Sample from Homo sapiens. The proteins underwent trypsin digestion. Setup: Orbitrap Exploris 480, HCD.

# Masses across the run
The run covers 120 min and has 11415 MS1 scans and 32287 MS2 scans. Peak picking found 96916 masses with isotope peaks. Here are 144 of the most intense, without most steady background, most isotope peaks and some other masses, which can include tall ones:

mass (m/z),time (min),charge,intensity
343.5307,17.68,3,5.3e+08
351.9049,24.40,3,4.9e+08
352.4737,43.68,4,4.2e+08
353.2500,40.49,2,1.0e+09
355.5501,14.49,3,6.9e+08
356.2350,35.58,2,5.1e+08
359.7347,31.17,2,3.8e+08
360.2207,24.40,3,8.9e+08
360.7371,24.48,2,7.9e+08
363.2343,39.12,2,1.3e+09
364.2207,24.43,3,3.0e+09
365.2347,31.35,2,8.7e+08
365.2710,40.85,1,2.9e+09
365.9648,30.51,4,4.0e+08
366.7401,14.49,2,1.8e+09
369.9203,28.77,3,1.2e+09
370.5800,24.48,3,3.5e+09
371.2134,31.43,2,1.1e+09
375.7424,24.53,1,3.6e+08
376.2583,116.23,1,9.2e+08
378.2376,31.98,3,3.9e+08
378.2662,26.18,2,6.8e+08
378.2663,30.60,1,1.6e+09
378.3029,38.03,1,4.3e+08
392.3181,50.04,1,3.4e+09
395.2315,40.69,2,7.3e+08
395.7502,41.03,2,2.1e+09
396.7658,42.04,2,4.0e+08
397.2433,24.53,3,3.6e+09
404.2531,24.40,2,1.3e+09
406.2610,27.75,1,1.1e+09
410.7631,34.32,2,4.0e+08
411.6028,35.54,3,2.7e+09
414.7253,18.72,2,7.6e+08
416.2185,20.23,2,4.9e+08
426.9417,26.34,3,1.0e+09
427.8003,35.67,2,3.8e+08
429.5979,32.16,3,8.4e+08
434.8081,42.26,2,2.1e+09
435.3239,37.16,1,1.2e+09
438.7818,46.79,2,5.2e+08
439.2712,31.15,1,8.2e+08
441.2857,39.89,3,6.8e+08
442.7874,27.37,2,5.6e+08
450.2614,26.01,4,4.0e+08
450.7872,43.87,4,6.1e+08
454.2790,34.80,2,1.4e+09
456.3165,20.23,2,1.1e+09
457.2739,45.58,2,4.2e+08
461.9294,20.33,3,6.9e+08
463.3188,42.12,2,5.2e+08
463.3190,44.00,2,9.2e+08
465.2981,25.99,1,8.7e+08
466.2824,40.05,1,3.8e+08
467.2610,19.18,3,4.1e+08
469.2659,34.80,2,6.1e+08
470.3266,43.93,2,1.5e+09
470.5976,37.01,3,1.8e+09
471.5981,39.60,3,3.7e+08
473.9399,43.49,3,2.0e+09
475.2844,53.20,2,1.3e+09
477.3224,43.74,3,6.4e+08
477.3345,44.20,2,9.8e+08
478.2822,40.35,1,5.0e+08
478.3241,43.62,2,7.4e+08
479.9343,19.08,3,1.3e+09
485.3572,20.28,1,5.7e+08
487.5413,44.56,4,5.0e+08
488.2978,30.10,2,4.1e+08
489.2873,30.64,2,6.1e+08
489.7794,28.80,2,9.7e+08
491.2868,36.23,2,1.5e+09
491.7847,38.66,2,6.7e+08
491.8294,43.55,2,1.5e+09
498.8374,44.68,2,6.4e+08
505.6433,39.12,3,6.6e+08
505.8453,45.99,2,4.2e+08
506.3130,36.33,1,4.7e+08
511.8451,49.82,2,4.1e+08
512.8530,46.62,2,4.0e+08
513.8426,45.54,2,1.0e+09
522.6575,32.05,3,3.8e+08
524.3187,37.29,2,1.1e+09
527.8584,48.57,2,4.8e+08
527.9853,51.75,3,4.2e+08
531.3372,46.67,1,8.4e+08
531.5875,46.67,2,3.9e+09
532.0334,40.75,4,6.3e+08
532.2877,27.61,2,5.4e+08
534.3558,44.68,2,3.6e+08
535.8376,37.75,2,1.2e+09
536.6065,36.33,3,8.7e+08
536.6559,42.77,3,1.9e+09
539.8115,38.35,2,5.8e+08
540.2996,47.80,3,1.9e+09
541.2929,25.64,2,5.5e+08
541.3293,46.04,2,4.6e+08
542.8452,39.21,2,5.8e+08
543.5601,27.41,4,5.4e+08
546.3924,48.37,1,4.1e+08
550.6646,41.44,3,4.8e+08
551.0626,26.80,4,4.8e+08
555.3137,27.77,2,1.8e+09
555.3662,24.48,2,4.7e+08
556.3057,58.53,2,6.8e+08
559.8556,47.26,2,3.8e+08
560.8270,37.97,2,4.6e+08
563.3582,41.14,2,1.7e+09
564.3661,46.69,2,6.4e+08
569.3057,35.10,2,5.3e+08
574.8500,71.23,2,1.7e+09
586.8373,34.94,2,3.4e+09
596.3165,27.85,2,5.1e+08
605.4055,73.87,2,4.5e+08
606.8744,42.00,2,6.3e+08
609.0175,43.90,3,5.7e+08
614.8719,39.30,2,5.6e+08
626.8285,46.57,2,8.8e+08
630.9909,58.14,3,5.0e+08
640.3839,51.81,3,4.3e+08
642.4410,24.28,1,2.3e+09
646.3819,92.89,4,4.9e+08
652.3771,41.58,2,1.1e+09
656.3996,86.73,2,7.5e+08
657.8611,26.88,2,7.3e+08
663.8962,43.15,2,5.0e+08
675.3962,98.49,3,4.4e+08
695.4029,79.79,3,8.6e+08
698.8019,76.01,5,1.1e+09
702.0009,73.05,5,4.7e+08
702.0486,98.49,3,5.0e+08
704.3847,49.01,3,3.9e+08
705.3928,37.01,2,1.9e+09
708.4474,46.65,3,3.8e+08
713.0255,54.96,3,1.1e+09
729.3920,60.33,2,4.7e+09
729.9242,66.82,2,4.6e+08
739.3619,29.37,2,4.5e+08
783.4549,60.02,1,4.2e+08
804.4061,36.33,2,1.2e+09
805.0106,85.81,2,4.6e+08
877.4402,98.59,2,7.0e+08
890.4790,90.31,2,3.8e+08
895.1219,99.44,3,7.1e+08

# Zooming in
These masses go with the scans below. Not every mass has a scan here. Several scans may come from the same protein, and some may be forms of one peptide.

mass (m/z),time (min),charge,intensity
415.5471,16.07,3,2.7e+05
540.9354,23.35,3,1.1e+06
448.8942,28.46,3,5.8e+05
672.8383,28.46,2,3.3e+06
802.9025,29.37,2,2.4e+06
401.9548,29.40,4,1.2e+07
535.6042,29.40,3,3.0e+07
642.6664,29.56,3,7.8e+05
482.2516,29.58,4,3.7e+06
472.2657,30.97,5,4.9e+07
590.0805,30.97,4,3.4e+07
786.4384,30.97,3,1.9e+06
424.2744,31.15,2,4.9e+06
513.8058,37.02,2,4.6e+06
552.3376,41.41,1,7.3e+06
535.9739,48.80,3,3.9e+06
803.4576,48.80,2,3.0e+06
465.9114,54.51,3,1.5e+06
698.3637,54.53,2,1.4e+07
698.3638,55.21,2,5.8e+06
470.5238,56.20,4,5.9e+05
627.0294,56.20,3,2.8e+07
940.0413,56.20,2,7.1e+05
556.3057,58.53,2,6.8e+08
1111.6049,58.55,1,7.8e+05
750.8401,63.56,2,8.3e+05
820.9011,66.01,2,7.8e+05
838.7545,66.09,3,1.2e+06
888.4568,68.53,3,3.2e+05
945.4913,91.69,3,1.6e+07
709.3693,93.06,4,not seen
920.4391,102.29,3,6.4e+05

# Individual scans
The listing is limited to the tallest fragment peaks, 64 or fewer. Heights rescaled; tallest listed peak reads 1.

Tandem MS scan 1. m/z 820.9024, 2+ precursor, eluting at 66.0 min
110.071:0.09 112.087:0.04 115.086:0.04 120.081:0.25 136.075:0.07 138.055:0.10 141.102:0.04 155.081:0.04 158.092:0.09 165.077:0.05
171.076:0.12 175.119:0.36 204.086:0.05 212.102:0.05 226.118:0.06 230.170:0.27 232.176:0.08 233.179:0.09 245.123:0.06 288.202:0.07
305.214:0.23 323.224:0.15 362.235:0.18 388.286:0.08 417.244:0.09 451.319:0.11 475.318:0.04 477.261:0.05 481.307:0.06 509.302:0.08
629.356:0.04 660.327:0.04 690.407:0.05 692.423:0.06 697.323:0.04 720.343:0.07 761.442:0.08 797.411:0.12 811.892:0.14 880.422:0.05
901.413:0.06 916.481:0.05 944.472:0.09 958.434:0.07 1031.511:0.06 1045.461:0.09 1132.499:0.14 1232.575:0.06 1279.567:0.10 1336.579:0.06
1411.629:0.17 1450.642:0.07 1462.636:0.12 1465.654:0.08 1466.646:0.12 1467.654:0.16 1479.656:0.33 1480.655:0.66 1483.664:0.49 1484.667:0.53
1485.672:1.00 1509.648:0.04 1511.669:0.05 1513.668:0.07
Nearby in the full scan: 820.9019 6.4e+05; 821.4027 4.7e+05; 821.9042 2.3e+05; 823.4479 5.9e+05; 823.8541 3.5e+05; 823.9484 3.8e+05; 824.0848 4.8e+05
Best hit: [TMTpro]-GFSSGGFSGGSFSR
Conf.: 0.99
Peaks accounted for: 112.087 (imm. R-NH3) | 120.081 (imm. F) | 158.092 (y1-NH3) | 175.119 (y1) | 245.123 (y2-NH3) | 305.214 (cleaved tag) | 362.235 (b1) | 481.307 (a2) | 509.302 (b2) | 697.323 (y7) | 797.411 (b6) | 811.892 (prec-H2O²⁺) | 901.413 (y9) | 916.481 (a7) | 944.472 (b7) | 958.434 (y10) | 1031.511 (b8) | 1045.461 (y11) | 1132.499 (y12) | 1232.575 (b11) | 1279.567 (y13)

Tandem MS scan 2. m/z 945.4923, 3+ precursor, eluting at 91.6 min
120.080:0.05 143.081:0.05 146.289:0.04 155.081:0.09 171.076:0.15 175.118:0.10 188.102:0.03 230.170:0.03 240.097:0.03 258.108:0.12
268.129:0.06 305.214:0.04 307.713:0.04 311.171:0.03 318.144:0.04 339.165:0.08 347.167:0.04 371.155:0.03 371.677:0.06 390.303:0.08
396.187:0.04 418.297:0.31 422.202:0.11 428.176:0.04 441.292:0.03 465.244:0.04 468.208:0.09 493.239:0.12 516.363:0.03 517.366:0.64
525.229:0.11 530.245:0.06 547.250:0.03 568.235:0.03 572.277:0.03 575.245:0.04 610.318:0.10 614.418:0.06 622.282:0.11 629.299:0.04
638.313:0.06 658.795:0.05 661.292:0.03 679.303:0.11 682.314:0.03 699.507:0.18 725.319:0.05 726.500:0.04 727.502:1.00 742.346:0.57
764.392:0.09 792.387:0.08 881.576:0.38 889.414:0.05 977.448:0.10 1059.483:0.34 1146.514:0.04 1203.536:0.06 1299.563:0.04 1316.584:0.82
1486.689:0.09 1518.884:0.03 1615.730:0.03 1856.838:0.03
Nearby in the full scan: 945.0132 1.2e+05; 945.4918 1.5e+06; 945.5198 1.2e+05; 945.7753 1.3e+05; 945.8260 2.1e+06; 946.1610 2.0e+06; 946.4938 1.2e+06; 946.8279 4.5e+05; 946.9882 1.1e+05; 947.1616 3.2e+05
Best hit: [TMTpro]-IVPLPGPP[Oxidation]GAEGLP[Oxidation]GSP[Oxidation]GFP[Oxidation]GPQGDR
Conf.: 0.70
Peaks accounted for: 120.080 (imm. F) | 143.081 (internal P[Oxidation]G-CO) | 155.081 (internal PG) | 171.076 (internal P[Oxidation]G) | 175.118 (y1) | 240.097 (internal GAE-H2O) | 258.108 (internal GAE) | 268.129 (internal GPP[Oxidation]) | 305.214 (cleaved tag) | 318.144 (internal P[Oxidation]GF) | 339.165 (internal PP[Oxidation]GA) | 347.167 (y3) | 371.155 (internal P[Oxidation]GAE) | 371.677 (y7²⁺) | 390.303 (a1) | 396.187 (internal P[Oxidation]GPQ) | 418.297 (b1) | 422.202 (internal PGPP[Oxidation]G) | 428.176 (internal P[Oxidation]GAEG) | 468.208 (internal PP[Oxidation]GAE) | 493.239 (internal PGPP[Oxidation]GA) | 517.366 (b2) | 525.229 (internal PP[Oxidation]GAEG) | 530.245 (y10²⁺) | 568.235 (internal P[Oxidation]GPQGD) | 572.277 (y5) | 575.245 (internal P[Oxidation]GSP[Oxidation]GF) | 614.418 (b3) | 629.299 (y6) | 658.795 (y13²⁺) | 699.507 (a4) | 725.319 (y7-NH3) | 727.502 (b4) | 742.346 (y7) | 881.576 (b6) | 889.414 (y8) | 977.448 (y20²⁺) | 1059.483 (y10) | 1146.514 (y11) | 1203.536 (y12) | 1299.563 (y13-NH3) | 1316.584 (y13) | 1486.689 (y15) | 1518.884 (b13) | 1615.730 (y16) | 1856.838 (y19)

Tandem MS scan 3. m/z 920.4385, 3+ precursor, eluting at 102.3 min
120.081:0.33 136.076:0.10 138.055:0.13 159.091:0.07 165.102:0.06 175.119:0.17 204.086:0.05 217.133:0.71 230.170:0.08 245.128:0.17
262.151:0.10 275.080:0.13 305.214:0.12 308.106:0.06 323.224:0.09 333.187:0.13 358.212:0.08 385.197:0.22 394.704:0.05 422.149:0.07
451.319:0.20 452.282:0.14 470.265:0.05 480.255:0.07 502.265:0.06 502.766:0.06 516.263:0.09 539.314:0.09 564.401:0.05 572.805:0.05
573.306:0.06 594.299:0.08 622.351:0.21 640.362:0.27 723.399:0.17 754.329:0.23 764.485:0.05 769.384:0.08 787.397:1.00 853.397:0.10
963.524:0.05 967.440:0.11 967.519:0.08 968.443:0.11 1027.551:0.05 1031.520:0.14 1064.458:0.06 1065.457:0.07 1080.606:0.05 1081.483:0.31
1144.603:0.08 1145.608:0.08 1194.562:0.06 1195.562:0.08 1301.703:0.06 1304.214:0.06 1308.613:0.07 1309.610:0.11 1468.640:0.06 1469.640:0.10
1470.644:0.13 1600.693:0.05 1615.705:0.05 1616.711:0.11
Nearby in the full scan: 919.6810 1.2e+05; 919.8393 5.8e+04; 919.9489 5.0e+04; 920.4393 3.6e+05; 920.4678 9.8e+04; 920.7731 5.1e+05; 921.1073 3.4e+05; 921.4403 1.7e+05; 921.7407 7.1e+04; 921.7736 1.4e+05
Best hit: [TMTpro]-FSTM[Oxidation]PFLFC[Carbamidomethyl]NINNVC[Carbamidomethyl]NFASR
Conf.: 0.99
Peaks accounted for: 120.081 (imm. F) | 175.119 (y1) | 217.133 (internal PF-CO) | 245.128 (internal PF) | 262.151 (y2) | 275.080 (internal C[Carbamidomethyl]N) | 305.214 (cleaved tag) | 308.106 (internal FC[Carbamidomethyl]) | 333.187 (y3) | 358.212 (internal PFL) | 422.149 (internal FC[Carbamidomethyl]N) | 452.282 (b1) | 480.255 (y4) | 539.314 (b2) | 594.299 (y5) | 622.351 (b3-H2O) | 640.362 (b3) | 723.399 (b4-CH4SO) | 754.329 (y6) | 769.384 (b4-H2O) | 787.397 (b4) | 853.397 (y7) | 967.440 (y8) | 967.519 (b6-CH4SO) | 968.443 (y8 M+1) | 1031.520 (b6) | 1064.458 (y9-NH3) | 1065.457 (y9-NH3 M+1) | 1080.606 (b7-CH4SO) | 1081.483 (y9) | 1144.603 (b7) | 1145.608 (b7 M+1) | 1194.562 (y10) | 1195.562 (y10 M+1) | 1308.613 (y11) | 1309.610 (y11 M+1) | 1468.640 (y12) | 1469.640 (y12 M+1) | 1470.644 (y12 M+2) | 1615.705 (y13)

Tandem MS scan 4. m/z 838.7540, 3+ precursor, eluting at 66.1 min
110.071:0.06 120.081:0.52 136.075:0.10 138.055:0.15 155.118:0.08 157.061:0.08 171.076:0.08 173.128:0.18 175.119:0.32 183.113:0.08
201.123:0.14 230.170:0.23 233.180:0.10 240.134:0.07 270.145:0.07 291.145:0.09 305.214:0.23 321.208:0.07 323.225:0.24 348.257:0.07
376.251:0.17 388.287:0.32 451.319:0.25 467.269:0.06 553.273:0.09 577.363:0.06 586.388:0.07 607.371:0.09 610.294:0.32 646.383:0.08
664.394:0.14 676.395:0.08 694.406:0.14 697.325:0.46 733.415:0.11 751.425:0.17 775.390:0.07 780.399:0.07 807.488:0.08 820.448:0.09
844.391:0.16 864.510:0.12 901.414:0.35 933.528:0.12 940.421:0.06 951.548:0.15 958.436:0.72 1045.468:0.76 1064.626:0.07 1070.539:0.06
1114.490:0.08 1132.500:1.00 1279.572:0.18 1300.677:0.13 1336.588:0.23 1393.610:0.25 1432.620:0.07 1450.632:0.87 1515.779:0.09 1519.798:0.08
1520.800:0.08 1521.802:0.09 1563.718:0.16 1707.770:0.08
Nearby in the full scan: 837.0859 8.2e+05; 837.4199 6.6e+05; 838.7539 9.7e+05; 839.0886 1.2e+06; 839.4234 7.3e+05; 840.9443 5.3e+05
Compared with scan 1, this peptide measures about 873.45 Da heavier. The peaks in common include that scan's y1, y7, y9, y10, y11, y12 and y13.
Best hit: ISSSK[TMTpro]GSLGGGFSSGGFSGGSFSR
Conf.: 0.99
Peaks accounted for: 120.081 (imm. F) | 173.128 (a2) | 175.119 (y1) | 183.113 (b2-H2O) | 201.123 (b2) | 270.145 (b3-H2O) | 305.214 (cleaved tag) | 467.269 (b7-H2O²⁺) | 553.273 (y5) | 577.363 (internal SK[TMTpro]G) | 607.371 (internal SSK[TMTpro]) | 610.294 (y6) | 664.394 (internal SSK[TMTpro]G) | 694.406 (internal SSSK[TMTpro]) | 697.325 (y7) | 807.488 (b5) | 844.391 (y8) | 864.510 (b6) | 901.414 (y9) | 933.528 (b7-H2O) | 940.421 (y10-H2O) | 951.548 (b7) | 958.436 (y10) | 1045.468 (y11) | 1064.626 (b8) | 1070.539 (y20²⁺) | 1114.490 (y12-H2O) | 1132.500 (y12) | 1279.572 (y13) | 1336.588 (y14) | 1393.610 (y15) | 1432.620 (y16-H2O) | 1450.632 (y16) | 1563.718 (y17) | 1707.770 (y19)

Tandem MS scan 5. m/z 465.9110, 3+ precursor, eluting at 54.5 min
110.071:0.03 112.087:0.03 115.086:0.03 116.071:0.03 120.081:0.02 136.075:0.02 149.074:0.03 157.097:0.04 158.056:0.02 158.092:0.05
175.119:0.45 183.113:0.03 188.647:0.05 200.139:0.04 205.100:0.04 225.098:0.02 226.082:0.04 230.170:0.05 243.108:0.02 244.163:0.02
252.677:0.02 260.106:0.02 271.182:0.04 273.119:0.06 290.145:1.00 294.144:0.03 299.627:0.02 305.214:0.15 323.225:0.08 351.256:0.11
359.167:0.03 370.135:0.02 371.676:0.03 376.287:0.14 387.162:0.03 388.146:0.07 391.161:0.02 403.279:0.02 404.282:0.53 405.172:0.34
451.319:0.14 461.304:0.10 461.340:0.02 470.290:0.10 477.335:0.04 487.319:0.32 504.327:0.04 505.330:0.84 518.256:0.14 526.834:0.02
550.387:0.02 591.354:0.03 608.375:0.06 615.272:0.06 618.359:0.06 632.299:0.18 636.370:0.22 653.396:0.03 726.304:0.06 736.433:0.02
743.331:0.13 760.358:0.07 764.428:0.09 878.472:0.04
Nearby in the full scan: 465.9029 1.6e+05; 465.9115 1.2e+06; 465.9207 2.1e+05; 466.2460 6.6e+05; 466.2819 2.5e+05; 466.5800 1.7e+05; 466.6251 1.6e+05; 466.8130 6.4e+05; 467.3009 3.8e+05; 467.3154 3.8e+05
Best hit: [TMTpro]-VTMQNLN[Deamidated]DR
Conf.: 0.99
Peaks accounted for: 112.087 (imm. R-NH3) | 158.092 (y1-NH3) | 175.119 (y1) | 243.108 (internal QN) | 260.106 (internal MQ) | 273.119 (y2-NH3) | 290.145 (y2) | 305.214 (cleaved tag) | 371.676 (y6-H2O²⁺) | 376.287 (a1) | 387.162 (y3-H2O) | 388.146 (y3-NH3) | 404.282 (b1) | 405.172 (y3) | 477.335 (a2) | 487.319 (b2-H2O) | 505.330 (b2) | 518.256 (y4) | 608.375 (a3) | 615.272 (y5-NH3) | 618.359 (b3-H2O) | 632.299 (y5) | 636.370 (b3) | 736.433 (a4) | 743.331 (y6-NH3) | 760.358 (y6) | 764.428 (b4) | 878.472 (b5)

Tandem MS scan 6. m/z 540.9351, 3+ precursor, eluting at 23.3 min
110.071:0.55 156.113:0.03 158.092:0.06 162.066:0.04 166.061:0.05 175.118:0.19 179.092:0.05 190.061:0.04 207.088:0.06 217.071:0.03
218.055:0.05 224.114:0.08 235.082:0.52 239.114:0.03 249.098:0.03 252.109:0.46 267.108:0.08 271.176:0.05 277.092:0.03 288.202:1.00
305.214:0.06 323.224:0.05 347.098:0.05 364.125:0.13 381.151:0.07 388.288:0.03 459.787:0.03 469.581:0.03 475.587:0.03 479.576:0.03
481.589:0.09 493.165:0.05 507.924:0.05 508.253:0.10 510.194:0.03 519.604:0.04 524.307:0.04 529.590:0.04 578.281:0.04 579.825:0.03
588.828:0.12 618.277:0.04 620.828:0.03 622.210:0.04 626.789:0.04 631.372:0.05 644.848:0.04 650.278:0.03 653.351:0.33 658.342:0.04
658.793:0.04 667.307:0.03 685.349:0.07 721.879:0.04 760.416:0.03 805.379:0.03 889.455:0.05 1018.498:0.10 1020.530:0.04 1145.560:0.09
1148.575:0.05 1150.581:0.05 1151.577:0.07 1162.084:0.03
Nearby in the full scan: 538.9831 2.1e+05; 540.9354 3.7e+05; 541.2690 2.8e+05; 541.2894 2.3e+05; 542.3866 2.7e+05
Best hit: NHEEEM[Oxidation]K[TMTpro]DLR
Conf.: 0.98
Peaks accounted for: 110.071 (imm. H) | 158.092 (y1-NH3) | 175.118 (y1) | 224.114 (a2) | 235.082 (b2-NH3) | 239.114 (internal HE-CO) | 249.098 (internal HE-H2O) | 252.109 (b2) | 267.108 (internal HE) | 271.176 (y2-NH3) | 288.202 (y2) | 305.214 (cleaved tag) | 364.125 (b3-NH3) | 381.151 (b3) | 493.165 (b4-NH3) | 510.194 (b4) | 519.604 (prec-CH4SO³⁺) | 588.828 (y7-CH4SO²⁺) | 620.828 (y7²⁺) | 622.210 (b5-NH3) | 653.351 (y8-CH4SO²⁺) | 658.793 (b8-NH3²⁺) | 667.307 (b8²⁺) | 685.349 (y8²⁺)

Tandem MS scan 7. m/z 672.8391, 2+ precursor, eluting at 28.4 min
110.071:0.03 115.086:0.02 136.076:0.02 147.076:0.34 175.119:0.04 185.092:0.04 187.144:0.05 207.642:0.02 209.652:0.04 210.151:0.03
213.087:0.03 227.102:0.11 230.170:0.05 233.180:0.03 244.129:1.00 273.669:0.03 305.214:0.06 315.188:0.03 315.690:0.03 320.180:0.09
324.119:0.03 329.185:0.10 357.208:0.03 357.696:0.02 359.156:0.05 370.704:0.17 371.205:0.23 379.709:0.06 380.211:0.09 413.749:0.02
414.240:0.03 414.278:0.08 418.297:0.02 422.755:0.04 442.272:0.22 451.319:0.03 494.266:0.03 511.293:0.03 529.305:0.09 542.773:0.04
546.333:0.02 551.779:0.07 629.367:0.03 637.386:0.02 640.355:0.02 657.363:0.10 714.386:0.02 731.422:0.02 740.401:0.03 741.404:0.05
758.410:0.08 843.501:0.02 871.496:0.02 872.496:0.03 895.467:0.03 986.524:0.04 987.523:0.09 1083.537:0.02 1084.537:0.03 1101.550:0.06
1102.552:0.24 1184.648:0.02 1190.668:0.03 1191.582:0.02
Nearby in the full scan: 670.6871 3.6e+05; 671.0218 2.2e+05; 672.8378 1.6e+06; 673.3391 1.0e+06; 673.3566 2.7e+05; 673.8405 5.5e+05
Best hit: [TMTpro]-HSQTIDDPQ
Conf.: 0.99
Peaks accounted for: 110.071 (imm. H) | 147.076 (y1) | 185.092 (internal DP-CO) | 213.087 (internal DP) | 227.102 (y2-NH3) | 244.129 (y2) | 305.214 (cleaved tag) | 359.156 (y3) | 370.704 (b4-H2O²⁺) | 379.709 (b4²⁺) | 414.278 (a1) | 442.272 (b1) | 511.293 (b2-H2O) | 529.305 (b2) | 629.367 (a3) | 657.363 (b3) | 740.401 (b4-H2O) | 758.410 (b4) | 843.501 (a5) | 871.496 (b5) | 986.524 (b6) | 1083.537 (b7-H2O) | 1101.550 (b7)

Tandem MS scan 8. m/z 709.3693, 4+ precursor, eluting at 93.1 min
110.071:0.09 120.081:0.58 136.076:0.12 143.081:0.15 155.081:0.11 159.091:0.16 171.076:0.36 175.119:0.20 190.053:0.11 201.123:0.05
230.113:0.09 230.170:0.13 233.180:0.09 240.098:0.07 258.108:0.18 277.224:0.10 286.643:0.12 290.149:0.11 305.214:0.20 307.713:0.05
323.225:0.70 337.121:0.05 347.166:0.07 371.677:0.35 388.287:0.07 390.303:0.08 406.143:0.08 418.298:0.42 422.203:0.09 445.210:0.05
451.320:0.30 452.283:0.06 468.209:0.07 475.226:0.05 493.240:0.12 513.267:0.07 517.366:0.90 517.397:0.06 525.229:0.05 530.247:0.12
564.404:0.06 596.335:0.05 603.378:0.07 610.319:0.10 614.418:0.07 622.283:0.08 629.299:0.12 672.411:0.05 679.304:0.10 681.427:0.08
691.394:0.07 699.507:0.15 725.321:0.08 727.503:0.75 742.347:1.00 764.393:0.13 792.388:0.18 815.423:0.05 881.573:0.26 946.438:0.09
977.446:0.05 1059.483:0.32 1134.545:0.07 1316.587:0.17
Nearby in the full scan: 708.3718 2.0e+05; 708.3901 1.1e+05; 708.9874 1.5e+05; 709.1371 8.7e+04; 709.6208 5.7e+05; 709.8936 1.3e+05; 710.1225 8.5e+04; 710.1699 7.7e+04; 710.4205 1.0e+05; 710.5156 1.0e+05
Best hit: [TMTpro]-IVPLPGPP[Oxidation]GAEGLP[Oxidation]GSP[Oxidation]GFP[Oxidation]GPQGDR
Conf.: 0.70
Peaks accounted for: 120.081 (imm. F) | 143.081 (internal P[Oxidation]G-CO) | 155.081 (internal PG) | 171.076 (internal P[Oxidation]G) | 175.119 (y1) | 240.098 (internal GAE-H2O) | 258.108 (internal GAE) | 286.643 (y5²⁺) | 290.149 (y2) | 305.214 (cleaved tag) | 347.166 (y3) | 371.677 (y7²⁺) | 390.303 (a1) | 418.298 (b1) | 422.203 (internal PGPP[Oxidation]G) | 445.210 (y8²⁺) | 468.209 (internal PP[Oxidation]GAE) | 475.226 (y4) | 493.240 (internal PGPP[Oxidation]GA) | 517.366 (b2) | 525.229 (internal PP[Oxidation]GAEG) | 530.247 (y10²⁺) | 614.418 (b3) | 629.299 (y6) | 699.507 (a4) | 725.321 (y7-NH3) | 727.503 (b4) | 742.347 (y7) | 881.573 (b6) | 946.438 (y9) | 977.446 (y20²⁺) | 1059.483 (y10) | 1316.587 (y13)

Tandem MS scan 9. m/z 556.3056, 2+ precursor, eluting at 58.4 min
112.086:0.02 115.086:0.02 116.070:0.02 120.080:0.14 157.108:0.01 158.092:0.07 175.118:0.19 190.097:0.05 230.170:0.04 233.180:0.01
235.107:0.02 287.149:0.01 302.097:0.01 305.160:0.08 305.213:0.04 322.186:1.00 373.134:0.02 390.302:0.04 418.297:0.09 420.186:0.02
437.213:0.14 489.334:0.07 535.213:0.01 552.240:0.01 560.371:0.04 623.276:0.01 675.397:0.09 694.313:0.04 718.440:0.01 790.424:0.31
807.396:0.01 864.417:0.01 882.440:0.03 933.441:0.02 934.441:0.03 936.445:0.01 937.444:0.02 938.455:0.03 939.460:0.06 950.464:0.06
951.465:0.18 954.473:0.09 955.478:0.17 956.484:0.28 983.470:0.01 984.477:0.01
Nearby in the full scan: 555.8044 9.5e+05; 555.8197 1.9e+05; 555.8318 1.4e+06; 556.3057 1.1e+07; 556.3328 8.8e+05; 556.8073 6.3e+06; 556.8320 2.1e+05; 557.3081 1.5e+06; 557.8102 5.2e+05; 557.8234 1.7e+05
Best hit: [TMTpro]-LAADDFR
Conf.: 0.99
Peaks accounted for: 112.086 (imm. R-NH3) | 120.080 (imm. F) | 157.108 (y1-H2O) | 158.092 (y1-NH3) | 175.118 (y1) | 302.097 (internal ADD) | 305.160 (y2-NH3) | 305.213 (cleaved tag) | 322.186 (y2) | 373.134 (internal AADD) | 390.302 (a1) | 418.297 (b1) | 420.186 (y3-NH3) | 437.213 (y3) | 489.334 (b2) | 535.213 (y4-NH3) | 552.240 (y4) | 560.371 (b3) | 623.276 (y5) | 675.397 (b4) | 694.313 (y6) | 790.424 (b5)

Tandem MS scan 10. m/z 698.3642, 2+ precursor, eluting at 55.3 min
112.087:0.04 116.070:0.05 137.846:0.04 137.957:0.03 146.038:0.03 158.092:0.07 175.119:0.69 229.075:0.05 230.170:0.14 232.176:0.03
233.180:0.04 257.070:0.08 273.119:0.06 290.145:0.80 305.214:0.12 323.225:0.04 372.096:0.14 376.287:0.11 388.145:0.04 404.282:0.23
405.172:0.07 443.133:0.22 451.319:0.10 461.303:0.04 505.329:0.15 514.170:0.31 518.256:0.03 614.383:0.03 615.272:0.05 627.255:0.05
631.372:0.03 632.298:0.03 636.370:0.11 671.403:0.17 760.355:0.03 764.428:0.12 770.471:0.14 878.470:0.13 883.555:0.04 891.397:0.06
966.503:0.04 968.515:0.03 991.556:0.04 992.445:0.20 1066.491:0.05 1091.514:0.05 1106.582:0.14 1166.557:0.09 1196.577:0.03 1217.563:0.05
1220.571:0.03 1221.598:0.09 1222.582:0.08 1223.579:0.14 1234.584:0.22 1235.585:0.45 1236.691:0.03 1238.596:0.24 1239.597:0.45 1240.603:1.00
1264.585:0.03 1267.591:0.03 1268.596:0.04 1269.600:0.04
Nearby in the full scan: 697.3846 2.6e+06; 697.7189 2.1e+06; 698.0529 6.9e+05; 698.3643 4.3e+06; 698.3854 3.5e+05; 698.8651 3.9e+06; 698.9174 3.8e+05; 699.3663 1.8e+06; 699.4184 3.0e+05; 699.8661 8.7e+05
The same neutral mass as scan 5, in a different charge state. Recurring here: that scan's b4, b5, y1, y2, y3, y4, y5 and y6.
Best hit: [TMTpro]-VTMQNLN[Deamidated]DR
Conf.: 0.99
Peaks accounted for: 112.087 (imm. R-NH3) | 158.092 (y1-NH3) | 175.119 (y1) | 273.119 (y2-NH3) | 290.145 (y2) | 305.214 (cleaved tag) | 376.287 (a1) | 388.145 (y3-NH3) | 404.282 (b1) | 405.172 (y3) | 505.329 (b2) | 518.256 (y4) | 615.272 (y5-NH3) | 632.298 (y5) | 636.370 (b3) | 760.355 (y6) | 764.428 (b4) | 878.470 (b5) | 891.397 (y7) | 991.556 (b6) | 992.445 (y8) | 1106.582 (b7) | 1221.598 (b8)

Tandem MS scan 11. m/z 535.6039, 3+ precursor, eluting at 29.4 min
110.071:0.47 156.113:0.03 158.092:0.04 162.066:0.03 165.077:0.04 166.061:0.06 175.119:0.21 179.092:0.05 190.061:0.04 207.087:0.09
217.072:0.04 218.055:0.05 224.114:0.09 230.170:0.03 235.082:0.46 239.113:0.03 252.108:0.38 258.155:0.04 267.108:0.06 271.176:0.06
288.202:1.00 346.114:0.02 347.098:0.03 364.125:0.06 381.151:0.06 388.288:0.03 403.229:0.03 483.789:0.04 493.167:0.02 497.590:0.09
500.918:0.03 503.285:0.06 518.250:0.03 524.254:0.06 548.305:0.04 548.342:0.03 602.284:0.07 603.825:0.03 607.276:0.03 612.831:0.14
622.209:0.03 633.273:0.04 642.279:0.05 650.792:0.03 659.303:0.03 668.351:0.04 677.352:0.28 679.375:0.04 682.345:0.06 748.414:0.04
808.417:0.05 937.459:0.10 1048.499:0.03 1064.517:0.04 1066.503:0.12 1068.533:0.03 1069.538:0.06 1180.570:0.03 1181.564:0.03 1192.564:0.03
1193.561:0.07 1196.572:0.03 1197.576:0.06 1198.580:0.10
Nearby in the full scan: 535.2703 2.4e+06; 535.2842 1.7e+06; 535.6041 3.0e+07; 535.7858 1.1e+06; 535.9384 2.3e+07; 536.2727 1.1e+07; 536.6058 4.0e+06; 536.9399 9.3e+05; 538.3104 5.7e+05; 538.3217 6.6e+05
Compared with scan 6, this peptide measures about 15.99 Da lighter. Shared peaks include scan 6's b2, b3, y1 and y2. Shifted by that mass, divided by the ion's charge: that scan's b8²⁺ to 659.303, y7²⁺ to 612.831, y8²⁺ to 677.352.
Best hit: NHEEEMK[TMTpro]DLR
Conf.: 0.99
Peaks accounted for: 110.071 (imm. H) | 158.092 (y1-NH3) | 175.119 (y1) | 224.114 (a2) | 235.082 (b2-NH3) | 239.113 (internal HE-CO) | 252.108 (b2) | 267.108 (internal HE) | 271.176 (y2-NH3) | 288.202 (y2) | 364.125 (b3-NH3) | 381.151 (b3) | 403.229 (y3) | 483.789 (y5²⁺) | 493.167 (b4-NH3) | 497.590 (y9³⁺) | 548.305 (y6²⁺) | 603.825 (y7-H2O²⁺) | 612.831 (y7²⁺) | 622.209 (b5-NH3) | 650.792 (b8-NH3²⁺) | 659.303 (b8²⁺) | 668.351 (y8-H2O²⁺) | 677.352 (y8²⁺) | 679.375 (internal MK[TMTpro]D) | 808.417 (internal EMK[TMTpro]D)

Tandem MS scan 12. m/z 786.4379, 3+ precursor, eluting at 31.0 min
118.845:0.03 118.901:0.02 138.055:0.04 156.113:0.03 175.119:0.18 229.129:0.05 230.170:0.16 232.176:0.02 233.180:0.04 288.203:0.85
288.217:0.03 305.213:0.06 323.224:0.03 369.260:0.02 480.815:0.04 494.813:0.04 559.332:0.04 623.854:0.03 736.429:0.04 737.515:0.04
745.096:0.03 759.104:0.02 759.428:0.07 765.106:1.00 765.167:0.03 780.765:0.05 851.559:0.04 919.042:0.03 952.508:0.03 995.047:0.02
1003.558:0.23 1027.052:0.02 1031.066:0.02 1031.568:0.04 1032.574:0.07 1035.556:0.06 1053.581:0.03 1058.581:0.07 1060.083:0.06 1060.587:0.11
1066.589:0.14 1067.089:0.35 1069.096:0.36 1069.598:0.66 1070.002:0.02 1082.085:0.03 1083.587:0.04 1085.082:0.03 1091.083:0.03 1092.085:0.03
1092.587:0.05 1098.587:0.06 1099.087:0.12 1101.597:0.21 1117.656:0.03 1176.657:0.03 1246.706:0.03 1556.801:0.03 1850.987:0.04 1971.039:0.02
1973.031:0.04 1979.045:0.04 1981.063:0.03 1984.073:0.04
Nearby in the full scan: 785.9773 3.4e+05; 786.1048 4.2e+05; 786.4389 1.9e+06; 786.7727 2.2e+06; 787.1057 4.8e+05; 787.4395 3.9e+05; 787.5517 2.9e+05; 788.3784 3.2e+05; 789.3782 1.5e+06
Relative to scan 6, the neutral mass is about 736.51 Da heavier. Recurring here: scan 6's y1 and y2. Moved by the same mass, divided by the ion's charge: that scan's b3 to 1117.656 (b4 here), b4 to 1246.706 (b5 here), b8²⁺ to 1035.556 (b9²⁺ here).
Best hit: [TMTpro]-K[TMTpro]NHEEEM[Oxidation]K[TMTpro]DLR
Conf.: 0.99
Peaks accounted for: 175.119 (y1) | 288.203 (y2) | 305.213 (cleaved tag) | 369.260 (b1²⁺) | 494.813 (b3²⁺) | 559.332 (b4²⁺) | 623.854 (b5²⁺) | 737.515 (b1) | 765.106 (prec-CH4SO³⁺) | 780.765 (prec-NH3³⁺) | 851.559 (b2) | 1027.052 (b9-NH3²⁺) | 1035.556 (b9²⁺) | 1083.587 (b10-NH3²⁺) | 1117.656 (b4) | 1176.657 (y7-CH4SO) | 1246.706 (b5) | 1556.801 (y10-CH4SO)

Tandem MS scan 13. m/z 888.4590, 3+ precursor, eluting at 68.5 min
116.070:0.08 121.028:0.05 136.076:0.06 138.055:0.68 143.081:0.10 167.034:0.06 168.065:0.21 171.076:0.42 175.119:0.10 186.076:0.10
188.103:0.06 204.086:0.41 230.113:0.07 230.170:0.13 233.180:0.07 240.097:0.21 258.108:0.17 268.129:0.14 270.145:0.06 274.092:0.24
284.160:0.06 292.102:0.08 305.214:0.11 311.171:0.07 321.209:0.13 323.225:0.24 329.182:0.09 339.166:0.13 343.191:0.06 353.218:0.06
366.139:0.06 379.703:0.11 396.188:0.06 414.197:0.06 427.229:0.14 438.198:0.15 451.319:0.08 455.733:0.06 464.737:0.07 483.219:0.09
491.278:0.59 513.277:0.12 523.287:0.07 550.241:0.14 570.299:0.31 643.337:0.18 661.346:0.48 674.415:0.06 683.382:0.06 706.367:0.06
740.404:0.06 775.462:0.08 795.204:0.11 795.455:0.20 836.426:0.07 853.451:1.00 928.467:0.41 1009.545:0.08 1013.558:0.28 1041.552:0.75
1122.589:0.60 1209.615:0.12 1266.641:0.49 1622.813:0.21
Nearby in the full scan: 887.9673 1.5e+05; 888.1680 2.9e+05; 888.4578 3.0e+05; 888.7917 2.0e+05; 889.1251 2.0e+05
Best hit: [TMTpro]-GEP[Oxidation]GPP[Oxidation]GLP[Oxidation]GSVGSP[Oxidation]GVP[Oxidation]GIGPP[Oxidation]GAR
Conf.: 0.70
Peaks accounted for: 143.081 (internal P[Oxidation]G-CO) | 171.076 (internal P[Oxidation]G) | 175.119 (y1) | 240.097 (internal P[Oxidation]GS-H2O) | 258.108 (internal P[Oxidation]GS) | 268.129 (internal P[Oxidation]GP) | 270.145 (internal P[Oxidation]GV) | 284.160 (internal P[Oxidation]GL) | 305.214 (cleaved tag) | 339.166 (internal PP[Oxidation]GA) | 414.197 (internal P[Oxidation]GSVG) | 427.229 (y9²⁺) | 438.198 (internal P[Oxidation]GPP[Oxidation]G) | 491.278 (b2) | 513.277 (y5) | 570.299 (y6) | 643.337 (b4-H2O) | 661.346 (b4) | 683.382 (y7) | 740.404 (y8) | 836.426 (y9-NH3) | 853.451 (y9) | 928.467 (b7) | 1009.545 (y11) | 1013.558 (a8) | 1041.552 (b8) | 1122.589 (y12) | 1209.615 (y13) | 1266.641 (y14) | 1622.813 (y18)

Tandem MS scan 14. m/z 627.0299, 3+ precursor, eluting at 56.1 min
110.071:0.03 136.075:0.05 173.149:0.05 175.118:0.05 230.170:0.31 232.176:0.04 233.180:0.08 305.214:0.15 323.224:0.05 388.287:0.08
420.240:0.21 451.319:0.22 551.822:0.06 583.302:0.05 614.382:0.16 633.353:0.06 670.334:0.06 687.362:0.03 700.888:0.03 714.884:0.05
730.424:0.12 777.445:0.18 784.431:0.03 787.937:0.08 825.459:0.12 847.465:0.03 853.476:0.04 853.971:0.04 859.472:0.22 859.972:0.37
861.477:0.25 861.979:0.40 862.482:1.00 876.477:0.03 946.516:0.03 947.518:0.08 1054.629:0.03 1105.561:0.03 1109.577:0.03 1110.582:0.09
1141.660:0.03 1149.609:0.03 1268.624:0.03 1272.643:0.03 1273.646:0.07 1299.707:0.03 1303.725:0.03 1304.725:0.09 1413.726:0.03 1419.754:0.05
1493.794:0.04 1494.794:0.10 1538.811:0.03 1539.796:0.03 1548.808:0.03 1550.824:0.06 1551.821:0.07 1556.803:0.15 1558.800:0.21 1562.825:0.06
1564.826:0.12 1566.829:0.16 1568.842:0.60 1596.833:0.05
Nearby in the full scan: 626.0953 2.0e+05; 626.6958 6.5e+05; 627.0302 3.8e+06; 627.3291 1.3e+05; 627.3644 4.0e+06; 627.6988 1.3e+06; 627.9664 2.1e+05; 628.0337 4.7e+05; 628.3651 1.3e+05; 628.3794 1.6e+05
Best hit: [TMTpro]-DYSK[TMTpro]YYK[TMTpro]
Conf.: 0.99
Peaks accounted for: 136.075 (imm. Y) | 305.214 (cleaved tag) | 420.240 (b1) | 451.319 (y1) | 551.822 (b4²⁺) | 583.302 (b2) | 614.382 (y2) | 633.353 (b5²⁺) | 670.334 (b3) | 714.884 (b6²⁺) | 730.424 (y6²⁺) | 777.445 (y3)

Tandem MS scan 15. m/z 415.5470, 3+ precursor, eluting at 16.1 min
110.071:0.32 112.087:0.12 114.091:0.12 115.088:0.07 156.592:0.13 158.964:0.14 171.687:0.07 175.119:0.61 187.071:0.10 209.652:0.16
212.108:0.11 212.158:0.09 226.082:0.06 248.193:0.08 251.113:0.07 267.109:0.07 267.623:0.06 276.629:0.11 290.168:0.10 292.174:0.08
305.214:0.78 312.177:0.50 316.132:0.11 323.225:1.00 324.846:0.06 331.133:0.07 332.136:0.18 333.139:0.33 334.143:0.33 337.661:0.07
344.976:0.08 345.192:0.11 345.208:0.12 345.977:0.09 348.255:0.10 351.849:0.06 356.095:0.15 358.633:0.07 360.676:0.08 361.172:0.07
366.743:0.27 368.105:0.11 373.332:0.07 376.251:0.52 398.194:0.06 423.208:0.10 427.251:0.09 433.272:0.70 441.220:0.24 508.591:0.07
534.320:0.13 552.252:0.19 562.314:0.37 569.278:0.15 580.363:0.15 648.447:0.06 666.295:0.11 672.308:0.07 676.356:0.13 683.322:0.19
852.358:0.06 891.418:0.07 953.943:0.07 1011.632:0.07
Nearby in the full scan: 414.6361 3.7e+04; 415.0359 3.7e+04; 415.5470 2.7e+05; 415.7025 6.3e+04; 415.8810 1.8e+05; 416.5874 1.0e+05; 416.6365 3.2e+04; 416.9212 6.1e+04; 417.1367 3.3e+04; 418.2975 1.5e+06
Best hit: [TMTpro]-AGENQEHR
Conf.: 0.99
Peaks accounted for: 110.071 (imm. H) | 112.087 (imm. R-NH3) | 156.592 (y2²⁺) | 175.119 (y1) | 187.071 (internal GE) | 212.108 (y3-H2O²⁺) | 267.109 (internal EH) | 276.629 (y4-NH3²⁺) | 305.214 (cleaved tag) | 312.177 (y2) | 348.255 (a1) | 376.251 (b1) | 423.208 (y3-H2O) | 433.272 (b2) | 441.220 (y3) | 534.320 (a3) | 552.252 (y4-NH3) | 562.314 (b3) | 569.278 (y4) | 666.295 (y5-NH3) | 676.356 (b4) | 683.322 (y5) | 852.358 (y7-NH3)

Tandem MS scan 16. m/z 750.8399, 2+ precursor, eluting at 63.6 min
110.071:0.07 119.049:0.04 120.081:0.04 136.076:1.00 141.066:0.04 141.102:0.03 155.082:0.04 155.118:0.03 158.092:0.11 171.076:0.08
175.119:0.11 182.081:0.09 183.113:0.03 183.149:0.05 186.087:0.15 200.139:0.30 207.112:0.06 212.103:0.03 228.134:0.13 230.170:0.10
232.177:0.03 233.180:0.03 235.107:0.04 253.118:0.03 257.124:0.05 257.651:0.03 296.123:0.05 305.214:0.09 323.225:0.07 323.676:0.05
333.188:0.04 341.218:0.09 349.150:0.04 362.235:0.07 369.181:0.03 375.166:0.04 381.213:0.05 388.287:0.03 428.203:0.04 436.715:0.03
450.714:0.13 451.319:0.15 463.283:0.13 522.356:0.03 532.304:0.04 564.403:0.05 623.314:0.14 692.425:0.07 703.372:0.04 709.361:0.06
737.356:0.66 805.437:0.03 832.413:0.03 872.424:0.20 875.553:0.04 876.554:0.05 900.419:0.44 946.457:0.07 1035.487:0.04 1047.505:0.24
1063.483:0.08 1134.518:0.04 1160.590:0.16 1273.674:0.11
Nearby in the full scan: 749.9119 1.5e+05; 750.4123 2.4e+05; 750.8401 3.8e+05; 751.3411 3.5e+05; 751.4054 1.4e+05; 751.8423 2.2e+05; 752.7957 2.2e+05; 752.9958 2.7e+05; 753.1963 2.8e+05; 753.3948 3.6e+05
Best hit: [TMTpro]-GTC[Carbamidomethyl]NYYANAY
Conf.: 0.99
Peaks accounted for: 136.076 (imm. Y) | 158.092 (internal AN-CO) | 182.081 (y1) | 186.087 (internal AN) | 235.107 (y2-H2O) | 253.118 (y2) | 257.124 (internal ANA) | 305.214 (cleaved tag) | 349.150 (y3-H2O) | 362.235 (b1) | 463.283 (b2) | 623.314 (b3) | 709.361 (a4) | 737.356 (b4) | 872.424 (a5) | 900.419 (b5) | 1035.487 (a6) | 1063.483 (b6) | 1134.518 (b7)

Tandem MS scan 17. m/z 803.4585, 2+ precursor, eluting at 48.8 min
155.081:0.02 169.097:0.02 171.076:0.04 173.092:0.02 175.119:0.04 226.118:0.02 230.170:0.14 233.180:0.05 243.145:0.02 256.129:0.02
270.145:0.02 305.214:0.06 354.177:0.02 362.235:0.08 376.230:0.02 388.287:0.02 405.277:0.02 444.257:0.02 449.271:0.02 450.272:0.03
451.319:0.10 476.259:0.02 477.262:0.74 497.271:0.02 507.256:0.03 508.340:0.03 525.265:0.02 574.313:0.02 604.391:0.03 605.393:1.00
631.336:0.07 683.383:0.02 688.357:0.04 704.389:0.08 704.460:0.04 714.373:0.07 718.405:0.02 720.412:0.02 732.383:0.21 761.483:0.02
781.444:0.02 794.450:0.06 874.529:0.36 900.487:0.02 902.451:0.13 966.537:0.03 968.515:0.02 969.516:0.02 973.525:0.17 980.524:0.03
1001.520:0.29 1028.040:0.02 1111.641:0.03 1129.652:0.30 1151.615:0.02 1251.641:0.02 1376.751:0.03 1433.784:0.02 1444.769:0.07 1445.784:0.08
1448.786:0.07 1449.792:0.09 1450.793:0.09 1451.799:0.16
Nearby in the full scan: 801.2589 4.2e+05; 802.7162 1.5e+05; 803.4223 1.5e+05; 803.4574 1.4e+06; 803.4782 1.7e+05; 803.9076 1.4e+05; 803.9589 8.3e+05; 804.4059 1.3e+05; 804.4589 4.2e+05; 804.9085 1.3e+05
Best hit: [TMTpro]-GDPGTP[Oxidation]GVPGK[TMTpro]
Conf.: 0.90
Peaks accounted for: 155.081 (internal PG) | 171.076 (internal P[Oxidation]G) | 256.129 (internal PGT) | 270.145 (internal P[Oxidation]GV) | 305.214 (cleaved tag) | 362.235 (b1) | 449.271 (a2) | 451.319 (y1) | 477.262 (b2) | 508.340 (y2) | 525.265 (internal PGTP[Oxidation]GV) | 574.313 (b3) | 605.393 (y3) | 631.336 (b4) | 704.389 (a5) | 704.460 (y4) | 714.373 (b5-H2O) | 732.383 (b5) | 761.483 (y5) | 794.450 (prec-H2O²⁺) | 874.529 (y6) | 902.451 (b7) | 973.525 (a8) | 1001.520 (b8) | 1111.641 (y9-H2O) | 1129.652 (y9)

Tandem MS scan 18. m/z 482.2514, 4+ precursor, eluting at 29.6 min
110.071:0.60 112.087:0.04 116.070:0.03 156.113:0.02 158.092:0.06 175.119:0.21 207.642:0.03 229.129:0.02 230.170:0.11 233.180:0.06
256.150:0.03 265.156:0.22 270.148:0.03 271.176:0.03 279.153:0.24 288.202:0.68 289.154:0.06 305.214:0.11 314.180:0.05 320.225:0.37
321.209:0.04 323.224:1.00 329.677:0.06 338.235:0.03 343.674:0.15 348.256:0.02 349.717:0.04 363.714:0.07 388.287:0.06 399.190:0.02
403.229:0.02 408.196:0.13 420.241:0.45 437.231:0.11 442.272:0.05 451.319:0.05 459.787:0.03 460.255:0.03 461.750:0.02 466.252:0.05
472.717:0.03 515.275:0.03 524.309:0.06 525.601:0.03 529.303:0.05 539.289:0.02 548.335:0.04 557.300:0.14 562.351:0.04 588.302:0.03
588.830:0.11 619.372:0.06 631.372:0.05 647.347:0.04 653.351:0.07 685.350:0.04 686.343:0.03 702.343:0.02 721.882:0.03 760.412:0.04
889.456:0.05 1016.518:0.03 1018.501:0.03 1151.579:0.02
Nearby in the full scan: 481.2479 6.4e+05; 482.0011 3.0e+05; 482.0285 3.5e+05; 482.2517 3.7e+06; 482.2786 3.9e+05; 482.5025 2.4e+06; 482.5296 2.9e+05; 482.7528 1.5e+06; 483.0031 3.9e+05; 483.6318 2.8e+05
Compared with scan 6, the neutral mass is about 305.19 Da heavier. Shared peaks include scan 6's y1, y2 and y8²⁺. Moved by the same mass: scan 6's b2 to 557.300, b3 to 686.343.
Best hit: [TMTpro]-N[Deamidated]HEEEM[Oxidation]K[TMTpro]DLR
Conf.: 0.99
Peaks accounted for: 110.071 (imm. H) | 112.087 (imm. R-NH3) | 158.092 (y1-NH3) | 175.119 (y1) | 270.148 (b2-H2O²⁺) | 271.176 (y2-NH3) | 279.153 (b2²⁺) | 288.202 (y2) | 305.214 (cleaved tag) | 343.674 (b3²⁺) | 399.190 (b4-H2O²⁺) | 403.229 (y3) | 408.196 (b4²⁺) | 420.241 (b1) | 466.252 (prec-CH4SO⁴⁺) | 472.717 (b5²⁺) | 529.303 (a2) | 539.289 (b2-H2O) | 548.335 (internal K[TMTpro]D) | 557.300 (b2) | 653.351 (y8-CH4SO²⁺) | 685.350 (y8²⁺) | 686.343 (b3)

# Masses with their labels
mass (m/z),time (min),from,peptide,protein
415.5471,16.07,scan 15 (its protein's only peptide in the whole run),[TMTpro]-AGENQEHR,LSM14A (rests on one peptide)
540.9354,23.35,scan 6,NHEEEM[Oxidation]K[TMTpro]DLR,"KRT10 (or a close relative), a contaminant"
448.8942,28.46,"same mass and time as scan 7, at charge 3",[TMTpro]-HSQTIDDPQ,COL4A1
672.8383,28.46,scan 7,[TMTpro]-HSQTIDDPQ,COL4A1
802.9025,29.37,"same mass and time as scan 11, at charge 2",NHEEEMK[TMTpro]DLR,"KRT10 (or a close relative), a contaminant"
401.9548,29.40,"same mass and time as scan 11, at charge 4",NHEEEMK[TMTpro]DLR,"KRT10 (or a close relative), a contaminant"
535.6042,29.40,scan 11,NHEEEMK[TMTpro]DLR,"KRT10 (or a close relative), a contaminant"
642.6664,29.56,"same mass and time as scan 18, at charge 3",[TMTpro]-N[Deamidated]HEEEM[Oxidation]K[TMTpro]DLR,"KRT10 (or a close relative), a contaminant"
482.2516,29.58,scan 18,[TMTpro]-N[Deamidated]HEEEM[Oxidation]K[TMTpro]DLR,"KRT10 (or a close relative), a contaminant"
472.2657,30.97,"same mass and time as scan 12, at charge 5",[TMTpro]-K[TMTpro]NHEEEM[Oxidation]K[TMTpro]DLR,"KRT10 (or a close relative), a contaminant"
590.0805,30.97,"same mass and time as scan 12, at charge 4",[TMTpro]-K[TMTpro]NHEEEM[Oxidation]K[TMTpro]DLR,"KRT10 (or a close relative), a contaminant"
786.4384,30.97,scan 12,[TMTpro]-K[TMTpro]NHEEEM[Oxidation]K[TMTpro]DLR,"KRT10 (or a close relative), a contaminant"
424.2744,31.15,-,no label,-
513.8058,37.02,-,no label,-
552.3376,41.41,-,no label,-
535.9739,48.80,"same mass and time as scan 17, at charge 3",[TMTpro]-GDPGTP[Oxidation]GVPGK[TMTpro],COL4A1
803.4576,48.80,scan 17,[TMTpro]-GDPGTP[Oxidation]GVPGK[TMTpro],COL4A1
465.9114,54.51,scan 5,[TMTpro]-VTMQNLN[Deamidated]DR,"KRT10 (or a close relative), a contaminant"
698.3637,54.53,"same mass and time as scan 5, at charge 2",[TMTpro]-VTMQNLN[Deamidated]DR,"KRT10 (or a close relative), a contaminant"
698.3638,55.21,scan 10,[TMTpro]-VTMQNLN[Deamidated]DR,"KRT10 (or a close relative), a contaminant"
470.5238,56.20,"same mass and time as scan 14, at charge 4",[TMTpro]-DYSK[TMTpro]YYK[TMTpro],"KRT10 (or a close relative), a contaminant"
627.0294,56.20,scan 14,[TMTpro]-DYSK[TMTpro]YYK[TMTpro],"KRT10 (or a close relative), a contaminant"
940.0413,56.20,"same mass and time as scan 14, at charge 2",[TMTpro]-DYSK[TMTpro]YYK[TMTpro],"KRT10 (or a close relative), a contaminant"
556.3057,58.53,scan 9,[TMTpro]-LAADDFR,"KRT10 (or a close relative), a contaminant"
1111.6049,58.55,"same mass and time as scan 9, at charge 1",[TMTpro]-LAADDFR,"KRT10 (or a close relative), a contaminant"
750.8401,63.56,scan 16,[TMTpro]-GTC[Carbamidomethyl]NYYANAY,COL4A1
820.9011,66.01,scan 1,[TMTpro]-GFSSGGFSGGSFSR,"KRT10 (or a close relative), a contaminant"
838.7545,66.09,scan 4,ISSSK[TMTpro]GSLGGGFSSGGFSGGSFSR,"KRT10 (or a close relative), a contaminant"
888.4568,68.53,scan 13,[TMTpro]-GEP[Oxidation]GPP[Oxidation]GLP[Oxidation]GSVGSP[Oxidation]GVP[Oxidation]GIGPP[Oxidation]GAR (uncertain),"COL4A1, if the peptide is right"
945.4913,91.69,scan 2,[TMTpro]-IVPLPGPP[Oxidation]GAEGLP[Oxidation]GSP[Oxidation]GFP[Oxidation]GPQGDR (uncertain),"COL4A1, if the peptide is right"
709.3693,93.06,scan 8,[TMTpro]-IVPLPGPP[Oxidation]GAEGLP[Oxidation]GSP[Oxidation]GFP[Oxidation]GPQGDR (uncertain),"COL4A1, if the peptide is right"
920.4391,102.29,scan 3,[TMTpro]-FSTM[Oxidation]PFLFC[Carbamidomethyl]NINNVC[Carbamidomethyl]NFASR,COL4A1

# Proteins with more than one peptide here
- Scans 1, 4, 5, 6, 9, 10, 11, 12, 14 and 18: 7 peptides of Keratin, type I cytoskeletal 10 (KRT10, P13645), a common contaminant. These scans cover residues 36-59, 148-156, 195-201, 229-235 and 285-295 of its 584 residues. 2 of the peptides could also come from a close relative.
- Scans 3, 7, 16 and 17: 4 peptides of Collagen alpha-1(IV) chain (COL4A1, P02462). These scans cover residues 969-979, 1451-1459, 1497-1516 and 1620-1629 of its 1669 residues. Scans 2, 8 and 13 may belong here too.